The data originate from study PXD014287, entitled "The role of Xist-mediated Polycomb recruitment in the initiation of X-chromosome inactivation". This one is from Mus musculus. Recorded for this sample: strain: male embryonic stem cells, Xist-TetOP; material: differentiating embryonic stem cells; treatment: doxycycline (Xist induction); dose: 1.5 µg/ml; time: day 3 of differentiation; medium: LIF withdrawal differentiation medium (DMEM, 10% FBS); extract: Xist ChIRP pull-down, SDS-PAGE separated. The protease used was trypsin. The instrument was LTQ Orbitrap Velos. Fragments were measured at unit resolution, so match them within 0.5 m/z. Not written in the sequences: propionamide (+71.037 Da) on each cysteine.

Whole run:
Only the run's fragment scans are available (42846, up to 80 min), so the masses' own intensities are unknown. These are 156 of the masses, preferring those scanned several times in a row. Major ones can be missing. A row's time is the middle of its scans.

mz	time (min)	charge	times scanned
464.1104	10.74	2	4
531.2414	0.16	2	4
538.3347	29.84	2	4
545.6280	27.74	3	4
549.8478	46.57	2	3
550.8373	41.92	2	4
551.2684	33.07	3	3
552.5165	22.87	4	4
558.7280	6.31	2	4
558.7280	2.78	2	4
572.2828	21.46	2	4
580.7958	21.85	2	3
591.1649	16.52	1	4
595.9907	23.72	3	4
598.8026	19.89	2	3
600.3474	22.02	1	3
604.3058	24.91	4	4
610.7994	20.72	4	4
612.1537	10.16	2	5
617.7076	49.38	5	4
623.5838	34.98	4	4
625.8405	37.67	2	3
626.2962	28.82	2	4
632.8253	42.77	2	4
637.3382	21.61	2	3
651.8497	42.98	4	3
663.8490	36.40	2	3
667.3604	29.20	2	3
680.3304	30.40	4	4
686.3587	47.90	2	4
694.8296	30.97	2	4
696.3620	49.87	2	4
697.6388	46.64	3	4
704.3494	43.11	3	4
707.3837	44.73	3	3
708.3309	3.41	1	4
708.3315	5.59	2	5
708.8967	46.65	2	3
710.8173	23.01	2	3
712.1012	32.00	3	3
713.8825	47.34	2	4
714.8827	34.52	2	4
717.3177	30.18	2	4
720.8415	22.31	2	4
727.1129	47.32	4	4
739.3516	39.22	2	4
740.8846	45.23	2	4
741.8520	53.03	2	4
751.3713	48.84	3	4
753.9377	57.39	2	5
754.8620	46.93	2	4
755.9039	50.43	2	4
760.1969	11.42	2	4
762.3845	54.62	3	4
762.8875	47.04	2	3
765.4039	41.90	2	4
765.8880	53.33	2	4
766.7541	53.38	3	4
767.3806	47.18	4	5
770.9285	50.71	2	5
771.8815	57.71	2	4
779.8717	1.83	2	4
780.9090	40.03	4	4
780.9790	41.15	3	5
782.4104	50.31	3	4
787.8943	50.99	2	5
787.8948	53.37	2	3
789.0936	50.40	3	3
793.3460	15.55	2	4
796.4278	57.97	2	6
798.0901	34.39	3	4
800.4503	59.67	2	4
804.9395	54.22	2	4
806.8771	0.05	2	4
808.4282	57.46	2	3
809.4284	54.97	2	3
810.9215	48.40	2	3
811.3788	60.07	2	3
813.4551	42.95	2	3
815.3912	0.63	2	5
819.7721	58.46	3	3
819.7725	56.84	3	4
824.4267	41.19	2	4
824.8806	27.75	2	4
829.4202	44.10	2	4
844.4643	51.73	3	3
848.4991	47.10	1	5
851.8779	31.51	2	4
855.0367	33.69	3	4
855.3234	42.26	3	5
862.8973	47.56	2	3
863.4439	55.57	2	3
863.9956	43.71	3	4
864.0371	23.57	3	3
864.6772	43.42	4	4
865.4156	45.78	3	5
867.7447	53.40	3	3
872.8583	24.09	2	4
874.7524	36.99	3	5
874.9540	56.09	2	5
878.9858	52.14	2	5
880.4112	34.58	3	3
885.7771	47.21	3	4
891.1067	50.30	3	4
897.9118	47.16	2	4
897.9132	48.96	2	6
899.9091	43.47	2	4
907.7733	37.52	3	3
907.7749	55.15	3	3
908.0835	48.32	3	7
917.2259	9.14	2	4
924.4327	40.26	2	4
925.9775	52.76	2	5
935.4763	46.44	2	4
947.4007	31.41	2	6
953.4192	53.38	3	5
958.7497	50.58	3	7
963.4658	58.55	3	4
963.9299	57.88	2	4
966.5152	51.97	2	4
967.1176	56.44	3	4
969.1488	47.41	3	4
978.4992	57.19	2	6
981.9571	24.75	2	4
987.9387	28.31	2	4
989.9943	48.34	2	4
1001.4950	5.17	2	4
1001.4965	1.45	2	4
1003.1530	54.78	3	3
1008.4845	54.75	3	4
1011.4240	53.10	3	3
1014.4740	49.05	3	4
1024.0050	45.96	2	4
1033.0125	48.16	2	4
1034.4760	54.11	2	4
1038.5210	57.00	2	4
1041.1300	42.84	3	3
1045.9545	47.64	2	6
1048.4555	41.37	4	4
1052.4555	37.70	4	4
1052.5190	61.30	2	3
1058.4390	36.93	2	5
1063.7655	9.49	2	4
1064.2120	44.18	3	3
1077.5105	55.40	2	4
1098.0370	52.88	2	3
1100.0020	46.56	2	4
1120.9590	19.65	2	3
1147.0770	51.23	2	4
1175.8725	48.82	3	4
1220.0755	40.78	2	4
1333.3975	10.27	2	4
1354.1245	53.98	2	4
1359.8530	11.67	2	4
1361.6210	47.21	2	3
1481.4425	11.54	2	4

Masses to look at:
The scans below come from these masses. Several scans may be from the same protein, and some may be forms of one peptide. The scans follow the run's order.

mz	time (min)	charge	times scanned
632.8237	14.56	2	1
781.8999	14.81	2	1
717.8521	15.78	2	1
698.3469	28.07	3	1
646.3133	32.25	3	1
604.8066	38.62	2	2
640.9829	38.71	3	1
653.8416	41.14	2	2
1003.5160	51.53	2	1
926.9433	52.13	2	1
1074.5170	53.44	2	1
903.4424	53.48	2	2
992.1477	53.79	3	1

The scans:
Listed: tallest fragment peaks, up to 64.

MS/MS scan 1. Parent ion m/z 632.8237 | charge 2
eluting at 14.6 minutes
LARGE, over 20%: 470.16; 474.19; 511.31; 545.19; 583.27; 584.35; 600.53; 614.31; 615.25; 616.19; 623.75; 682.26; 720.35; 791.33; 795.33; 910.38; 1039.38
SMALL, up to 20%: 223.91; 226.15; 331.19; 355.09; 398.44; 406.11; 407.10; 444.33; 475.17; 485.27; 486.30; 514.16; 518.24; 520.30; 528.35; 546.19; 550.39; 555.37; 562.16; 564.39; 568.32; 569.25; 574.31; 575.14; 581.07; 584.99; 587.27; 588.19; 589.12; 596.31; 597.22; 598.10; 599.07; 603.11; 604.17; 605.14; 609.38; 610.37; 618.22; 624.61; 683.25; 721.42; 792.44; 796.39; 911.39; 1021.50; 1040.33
Leading candidate: PKEDIHAGGGGAR (0.99)
Interpreted peaks:
| m/z | ion |
|---|---|
| 226.15 | b2 |
| 355.09 | b3 |
| 470.16 | b4 |
| 474.19 | y6 |
| 475.17 | y6 isotope |
| 511.31 | y11-H2O++ |
| 520.30 | y11++ |
| 545.19 | y7 |
| 546.19 | y7 isotope |
| 555.37 | a5 |
| 583.27 | b5 |
| 584.35 | y12++ |
| 623.75 | prec-H2O++ |
| 682.26 | y8 |
| 683.25 | y8 isotope |
| 720.35 | b6 |
| 721.42 | b6 isotope |
| 791.33 | b7 |
| 792.44 | b7 isotope |
| 795.33 | y9 |
| 796.39 | y9 isotope |
| 910.38 | y10 |
| 911.39 | y10 isotope |
| 1021.50 | y11-H2O |
| 1039.38 | y11 |
| 1040.33 | y11 isotope |

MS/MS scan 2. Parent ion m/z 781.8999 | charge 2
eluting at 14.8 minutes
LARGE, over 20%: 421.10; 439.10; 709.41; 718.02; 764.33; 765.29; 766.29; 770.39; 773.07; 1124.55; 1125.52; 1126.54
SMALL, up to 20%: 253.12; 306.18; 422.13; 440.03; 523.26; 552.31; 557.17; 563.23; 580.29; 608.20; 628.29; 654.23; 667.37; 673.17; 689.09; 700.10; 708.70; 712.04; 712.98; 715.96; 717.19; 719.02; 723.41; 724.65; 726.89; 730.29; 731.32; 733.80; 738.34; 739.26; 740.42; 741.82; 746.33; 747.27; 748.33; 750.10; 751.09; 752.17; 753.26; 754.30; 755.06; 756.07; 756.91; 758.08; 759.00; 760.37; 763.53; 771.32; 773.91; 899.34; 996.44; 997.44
Leading candidate: EGHDPKEPEQLRK (0.99)
Interpreted peaks:
| m/z | ion |
|---|---|
| 306.18 | b3-H2O |
| 421.10 | b4-H2O |
| 422.13 | b4-H2O isotope |
| 439.10 | b4 |
| 440.03 | b4 isotope |
| 673.17 | y5 |
| 689.09 | y11++ |
| 770.39 | y6 |
| 773.07 | prec-H2O++ |
| 899.34 | y7 |
| 1124.55 | y9 |
| 1125.52 | y9 isotope |

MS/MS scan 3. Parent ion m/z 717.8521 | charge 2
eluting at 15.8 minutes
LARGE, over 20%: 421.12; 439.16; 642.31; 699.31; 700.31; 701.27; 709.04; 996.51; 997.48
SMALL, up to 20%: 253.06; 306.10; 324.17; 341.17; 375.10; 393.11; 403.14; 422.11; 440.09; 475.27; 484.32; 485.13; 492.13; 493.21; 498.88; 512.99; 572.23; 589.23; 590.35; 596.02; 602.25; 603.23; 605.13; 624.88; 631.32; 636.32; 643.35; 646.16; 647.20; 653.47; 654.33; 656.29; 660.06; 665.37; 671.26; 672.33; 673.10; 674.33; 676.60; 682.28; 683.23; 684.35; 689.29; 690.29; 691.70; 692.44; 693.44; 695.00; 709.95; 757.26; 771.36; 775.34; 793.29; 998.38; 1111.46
Compared with scan 2, the neutral mass is about 128.10 Da lighter. The peaks in common include scan 2's b4. Moved by the same mass, divided by the ion's charge: scan 2's y6 to 642.31 (y5 here), y7 to 771.36 (y6 here), y9 to 996.51 (y8 here), y11++ to 624.88 (y10++ here).
Leading candidate: EGHDPKEPEQLR (0.99)
Interpreted peaks:
| m/z | ion |
|---|---|
| 306.10 | b3-H2O |
| 324.17 | b3 |
| 421.12 | b4-H2O |
| 422.11 | b4-H2O isotope |
| 439.16 | b4 |
| 440.09 | b4 isotope |
| 624.88 | y10++ |
| 642.31 | y5 |
| 643.35 | y5 isotope |
| 646.16 | b6-H2O |
| 647.20 | b6-NH3 |
| 653.47 | y11++ |
| 709.04 | prec-H2O++ |
| 771.36 | y6 |
| 775.34 | b7-H2O |
| 793.29 | b7 |
| 996.51 | y8 |
| 997.48 | y8 isotope |
| 1111.46 | y9 |

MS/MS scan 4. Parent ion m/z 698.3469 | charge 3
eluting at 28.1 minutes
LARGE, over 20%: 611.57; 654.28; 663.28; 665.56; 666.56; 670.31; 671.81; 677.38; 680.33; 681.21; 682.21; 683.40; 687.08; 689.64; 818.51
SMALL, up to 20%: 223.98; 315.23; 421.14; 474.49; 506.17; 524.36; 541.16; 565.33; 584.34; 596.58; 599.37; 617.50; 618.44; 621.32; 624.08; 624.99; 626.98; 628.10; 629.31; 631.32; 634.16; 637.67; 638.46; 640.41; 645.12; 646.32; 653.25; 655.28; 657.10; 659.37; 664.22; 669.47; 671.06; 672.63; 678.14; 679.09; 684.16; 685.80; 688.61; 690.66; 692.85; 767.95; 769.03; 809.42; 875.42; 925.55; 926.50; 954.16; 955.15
Leading candidate: WGTLTDCVVM[Oxidation]RDPQTKR (0.90)
Interpreted peaks:
| m/z | ion |
|---|---|
| 474.49 | b8++ |
| 629.31 | y5 |
| 666.56 | b11-H2O++ |
| 767.95 | y12++ |
| 818.51 | y13++ |
| 925.55 | y15++ |
| 954.16 | y16++ |

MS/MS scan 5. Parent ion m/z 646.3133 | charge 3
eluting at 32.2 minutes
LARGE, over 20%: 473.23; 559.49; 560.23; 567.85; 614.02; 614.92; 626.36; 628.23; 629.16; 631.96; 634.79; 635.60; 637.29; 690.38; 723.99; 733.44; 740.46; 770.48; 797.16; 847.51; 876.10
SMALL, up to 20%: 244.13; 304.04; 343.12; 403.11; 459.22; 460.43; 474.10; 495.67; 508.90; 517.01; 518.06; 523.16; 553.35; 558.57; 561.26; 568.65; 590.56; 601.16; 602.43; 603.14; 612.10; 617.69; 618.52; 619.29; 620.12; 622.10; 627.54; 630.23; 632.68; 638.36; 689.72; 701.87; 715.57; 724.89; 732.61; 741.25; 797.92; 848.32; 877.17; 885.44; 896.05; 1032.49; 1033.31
Relative to scan 4, this peptide measures about 156.10 Da lighter. Shifted by that mass, divided by the ion's charge: scan 4's y5 to 473.23 (y4 here), y12++ to 689.72 (y11++ here), y13++ to 740.46 (y12++ here), y15++ to 847.51 (y14++ here), y16++ to 876.10 (y15++ here).
Leading candidate: WGTLTDCVVM[Oxidation]RDPQTK (0.99)
Interpreted peaks:
| m/z | ion |
|---|---|
| 244.13 | b2 |
| 473.23 | y4 |
| 495.67 | y8++ |
| 559.49 | b5 or y14-H2O+++ |
| 632.68 | y10++ |
| 689.72 | y11++ |
| 723.99 | b12-H2O++ |
| 740.46 | y12++ |
| 797.16 | y13++ |
| 847.51 | y14++ |
| 876.10 | y15++ |
| 896.05 | b15++ |

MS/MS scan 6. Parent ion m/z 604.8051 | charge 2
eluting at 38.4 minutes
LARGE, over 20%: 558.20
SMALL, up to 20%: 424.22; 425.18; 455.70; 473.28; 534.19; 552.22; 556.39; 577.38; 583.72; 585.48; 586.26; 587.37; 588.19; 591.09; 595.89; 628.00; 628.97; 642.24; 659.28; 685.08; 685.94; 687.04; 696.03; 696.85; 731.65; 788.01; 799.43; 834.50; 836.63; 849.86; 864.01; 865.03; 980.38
Leading candidate: unassigned

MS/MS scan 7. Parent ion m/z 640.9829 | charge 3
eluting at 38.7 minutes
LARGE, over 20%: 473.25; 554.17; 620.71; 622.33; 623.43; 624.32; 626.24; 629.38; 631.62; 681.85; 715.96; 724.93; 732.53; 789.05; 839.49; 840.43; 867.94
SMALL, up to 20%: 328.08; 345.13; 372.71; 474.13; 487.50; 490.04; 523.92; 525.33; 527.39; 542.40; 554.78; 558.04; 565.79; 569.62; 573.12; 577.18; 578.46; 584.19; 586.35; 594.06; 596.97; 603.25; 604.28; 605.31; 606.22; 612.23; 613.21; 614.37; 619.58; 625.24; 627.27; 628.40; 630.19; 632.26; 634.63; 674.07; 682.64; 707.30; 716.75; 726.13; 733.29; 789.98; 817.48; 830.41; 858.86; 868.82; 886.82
Compared with scan 5, this peptide measures about 15.99 Da lighter. Recurring here: scan 5's y4. Moved by the same mass, divided by the ion's charge: that scan's y10++ to 624.32, y11++ to 681.85, y12++ to 732.53, y13++ to 789.05, y14++ to 839.49.
Leading candidate: WGTLTDCVVMRDPQTK (0.99)
Interpreted peaks:
| m/z | ion |
|---|---|
| 345.13 | b3 |
| 372.71 | y6++ |
| 473.25 | y4 |
| 474.13 | y4 isotope |
| 523.92 | b9++ |
| 624.32 | y10++ |
| 681.85 | y11++ |
| 715.96 | b12-H2O++ |
| 724.93 | b12++ |
| 732.53 | y12++ |
| 789.05 | y13++ |
| 830.41 | b7-H2O or y14-H2O++ |
| 839.49 | y14++ |
| 867.94 | y15++ |

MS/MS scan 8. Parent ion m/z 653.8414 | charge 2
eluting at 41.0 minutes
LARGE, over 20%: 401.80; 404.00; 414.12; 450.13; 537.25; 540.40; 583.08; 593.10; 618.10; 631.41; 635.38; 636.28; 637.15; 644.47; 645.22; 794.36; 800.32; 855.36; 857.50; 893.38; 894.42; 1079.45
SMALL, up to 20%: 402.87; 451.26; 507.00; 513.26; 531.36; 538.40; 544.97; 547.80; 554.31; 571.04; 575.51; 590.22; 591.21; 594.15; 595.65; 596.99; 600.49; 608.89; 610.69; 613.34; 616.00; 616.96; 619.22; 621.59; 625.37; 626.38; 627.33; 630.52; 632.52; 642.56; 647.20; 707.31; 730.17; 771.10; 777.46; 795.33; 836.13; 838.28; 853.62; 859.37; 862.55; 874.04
Leading candidate: NLWVSGLSSSTR (0.99)
Interpreted peaks:
| m/z | ion |
|---|---|
| 414.12 | b3 |
| 450.13 | y4 |
| 513.26 | b4 |
| 537.25 | y5 |
| 540.40 | y10++ |
| 596.99 | y11++ |
| 644.47 | prec-H2O++ |
| 707.31 | y7 |
| 794.36 | y8 |
| 795.33 | y8 isotope |
| 893.38 | y9 |
| 894.42 | y9 isotope |
| 1079.45 | y10 |

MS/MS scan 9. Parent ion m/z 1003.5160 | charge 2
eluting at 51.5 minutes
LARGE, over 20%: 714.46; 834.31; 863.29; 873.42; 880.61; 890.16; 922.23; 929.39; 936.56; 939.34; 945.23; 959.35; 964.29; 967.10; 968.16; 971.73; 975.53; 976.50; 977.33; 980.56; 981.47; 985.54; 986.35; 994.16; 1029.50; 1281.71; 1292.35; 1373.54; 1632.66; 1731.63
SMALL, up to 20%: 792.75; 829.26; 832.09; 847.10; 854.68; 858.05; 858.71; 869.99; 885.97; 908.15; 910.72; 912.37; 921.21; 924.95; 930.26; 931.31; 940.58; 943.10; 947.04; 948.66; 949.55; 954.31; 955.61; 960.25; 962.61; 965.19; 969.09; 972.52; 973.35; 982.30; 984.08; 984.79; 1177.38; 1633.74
Leading candidate: FVTFDDHDTVDKIVVQK (0.99)
Interpreted peaks:
| m/z | ion |
|---|---|
| 714.46 | y6 |
| 829.26 | y7 |
| 834.31 | a7 |
| 880.61 | y15++ |
| 959.35 | b8-H2O |
| 960.25 | b8-H2O isotope |
| 1029.50 | y9 |
| 1177.38 | b10 |
| 1281.71 | y11 |
| 1292.35 | b11 |
| 1632.66 | b14 |
| 1633.74 | b14 isotope |
| 1731.63 | b15 |

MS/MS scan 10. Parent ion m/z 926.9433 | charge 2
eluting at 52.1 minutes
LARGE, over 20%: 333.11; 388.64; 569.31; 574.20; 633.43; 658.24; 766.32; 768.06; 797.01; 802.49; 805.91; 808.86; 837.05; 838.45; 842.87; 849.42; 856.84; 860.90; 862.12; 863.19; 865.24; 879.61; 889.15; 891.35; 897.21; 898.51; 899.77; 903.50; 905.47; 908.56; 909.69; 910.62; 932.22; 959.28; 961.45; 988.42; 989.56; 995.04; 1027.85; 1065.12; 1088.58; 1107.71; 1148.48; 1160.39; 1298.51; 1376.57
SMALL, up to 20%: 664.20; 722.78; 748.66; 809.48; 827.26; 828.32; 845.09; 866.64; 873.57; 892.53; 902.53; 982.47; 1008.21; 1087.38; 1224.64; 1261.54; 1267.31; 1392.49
Leading candidate: IEYADCVGEDLLQASR (0.99)
Interpreted peaks:
| m/z | ion |
|---|---|
| 333.11 | y3 |
| 574.20 | y5 |
| 766.32 | b6 |
| 802.49 | y7 |
| 805.91 | y14++ |
| 865.24 | b7 |
| 988.42 | y9 |
| 989.56 | y9 isotope |
| 1087.38 | y10 |
| 1261.54 | y11 |
| 1376.57 | y12 |
| 1392.49 | b12 |

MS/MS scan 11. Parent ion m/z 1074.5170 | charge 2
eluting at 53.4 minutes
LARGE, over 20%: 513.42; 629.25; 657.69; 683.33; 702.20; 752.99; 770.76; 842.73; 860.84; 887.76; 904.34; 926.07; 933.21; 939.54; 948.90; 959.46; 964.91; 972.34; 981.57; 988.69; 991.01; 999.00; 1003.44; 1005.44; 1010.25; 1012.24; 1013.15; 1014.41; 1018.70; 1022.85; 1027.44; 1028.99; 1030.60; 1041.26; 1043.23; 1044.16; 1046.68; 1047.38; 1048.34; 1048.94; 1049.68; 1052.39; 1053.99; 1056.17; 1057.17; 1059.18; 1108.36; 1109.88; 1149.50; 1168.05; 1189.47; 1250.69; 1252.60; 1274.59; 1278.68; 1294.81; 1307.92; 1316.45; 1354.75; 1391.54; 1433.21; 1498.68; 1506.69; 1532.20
Leading candidate: GDVAEGDLIEHFSQFGAVEK (0.90)
Interpreted peaks:
| m/z | ion |
|---|---|
| 752.99 | y13++ |
| 988.69 | y18++ |
| 1149.50 | y10 |
| 1278.68 | y11 |
| 1391.54 | y12 |
| 1498.68 | b14 |

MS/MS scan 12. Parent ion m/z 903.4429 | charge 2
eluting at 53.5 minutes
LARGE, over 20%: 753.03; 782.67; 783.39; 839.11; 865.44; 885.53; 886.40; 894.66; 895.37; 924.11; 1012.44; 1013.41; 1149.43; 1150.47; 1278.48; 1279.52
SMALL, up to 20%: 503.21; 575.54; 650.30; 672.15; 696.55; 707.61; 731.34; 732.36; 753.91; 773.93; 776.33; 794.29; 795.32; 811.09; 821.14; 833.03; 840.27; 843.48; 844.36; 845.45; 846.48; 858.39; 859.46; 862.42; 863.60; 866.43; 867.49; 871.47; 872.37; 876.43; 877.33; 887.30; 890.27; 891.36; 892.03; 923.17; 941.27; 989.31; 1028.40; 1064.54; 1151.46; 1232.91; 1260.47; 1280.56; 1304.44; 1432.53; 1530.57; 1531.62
Against scan 11, the neutral mass is about 342.15 Da lighter. Recurring here: that scan's y10, y11 and y13++.
Leading candidate: EGDLIEHFSQFGAVEK (0.99)
Interpreted peaks:
| m/z | ion |
|---|---|
| 503.21 | y5 |
| 650.30 | y6 |
| 696.55 | y12++ |
| 753.03 | y13++ |
| 776.33 | b7-H2O |
| 794.29 | b7 |
| 795.32 | b7 isotope |
| 839.11 | y15++ |
| 865.44 | y8 |
| 866.43 | y8 isotope |
| 894.66 | prec-H2O++ |
| 895.37 | prec-NH3++ |
| 941.27 | b8 |
| 1012.44 | y9 |
| 1013.41 | y9 isotope |
| 1028.40 | b9 |
| 1149.43 | y10 |
| 1150.47 | y10 isotope |
| 1278.48 | y11 |
| 1530.57 | b14 |
| 1531.62 | b14 isotope |

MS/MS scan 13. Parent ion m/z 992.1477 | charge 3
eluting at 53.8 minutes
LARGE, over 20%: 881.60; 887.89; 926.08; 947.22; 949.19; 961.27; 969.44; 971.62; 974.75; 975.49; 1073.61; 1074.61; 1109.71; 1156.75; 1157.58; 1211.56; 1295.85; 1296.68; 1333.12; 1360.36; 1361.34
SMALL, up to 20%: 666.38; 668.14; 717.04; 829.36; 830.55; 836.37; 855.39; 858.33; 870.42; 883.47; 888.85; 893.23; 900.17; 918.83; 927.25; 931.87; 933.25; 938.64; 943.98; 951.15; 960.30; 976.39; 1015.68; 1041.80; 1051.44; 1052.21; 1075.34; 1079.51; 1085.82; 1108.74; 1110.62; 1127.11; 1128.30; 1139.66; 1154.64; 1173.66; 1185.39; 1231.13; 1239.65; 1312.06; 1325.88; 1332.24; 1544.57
Leading candidate: VTLADEEAPM[Oxidation]EPENEKILDILGETCK (0.90)
Interpreted peaks:
| m/z | ion |
|---|---|
| 829.36 | b8 or y14-H2O++ |
| 836.37 | b15++ |
| 900.17 | b16++ |
| 926.08 | b9 |
| 927.25 | b9 isotope |
| 949.19 | y8 |
| 951.15 | y16++ |
| 1073.61 | y18++ |
| 1108.74 | y19++ |
| 1173.66 | y20++ |
| 1295.85 | y22++ |

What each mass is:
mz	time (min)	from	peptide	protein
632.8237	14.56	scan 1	PKEDIHAGGGGAR	Hnrnpa0
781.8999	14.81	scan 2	EGHDPKEPEQLRK	Hnrnpa3
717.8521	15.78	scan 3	EGHDPKEPEQLR	Hnrnpa3
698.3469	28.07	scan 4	WGTLTDCVVM[Oxidation]RDPQTKR	Hnrnpa3
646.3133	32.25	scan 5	WGTLTDCVVM[Oxidation]RDPQTK	Hnrnpa3
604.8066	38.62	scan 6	unlabelled	-
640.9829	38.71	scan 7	WGTLTDCVVMRDPQTK	Hnrnpa3
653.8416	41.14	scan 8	NLWVSGLSSSTR	Safb2
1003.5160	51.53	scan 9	FVTFDDHDTVDKIVVQK	Hnrnpa3
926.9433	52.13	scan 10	IEYADCVGEDLLQASR	Gfm2
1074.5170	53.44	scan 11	GDVAEGDLIEHFSQFGAVEK	Hnrnpa0
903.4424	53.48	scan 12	EGDLIEHFSQFGAVEK	Hnrnpa0
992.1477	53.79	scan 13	VTLADEEAPM[Oxidation]EPENEKILDILGETCK	Safb2

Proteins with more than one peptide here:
- Scans 1, 11 and 12: 3 peptides of Heterogeneous nuclear ribonucleoprotein A0 (Hnrnpa0, Q9CX86). These scans cover residues 107-126 and 175-187 of its 305 residues.
- Scans 2, 3, 4, 5, 7 and 9: 5 peptides of Heterogeneous nuclear ribonucleoprotein A3 (Hnrnpa3, Q8BG05). These scans cover residues 24-36, 58-74 and 171-187 of its 379 residues.
- Scans 8 and 13: 2 peptides of Scaffold attachment factor B2 (Safb2, Q80YR5). These scans cover residues 195-220 and 452-463 of its 991 residues.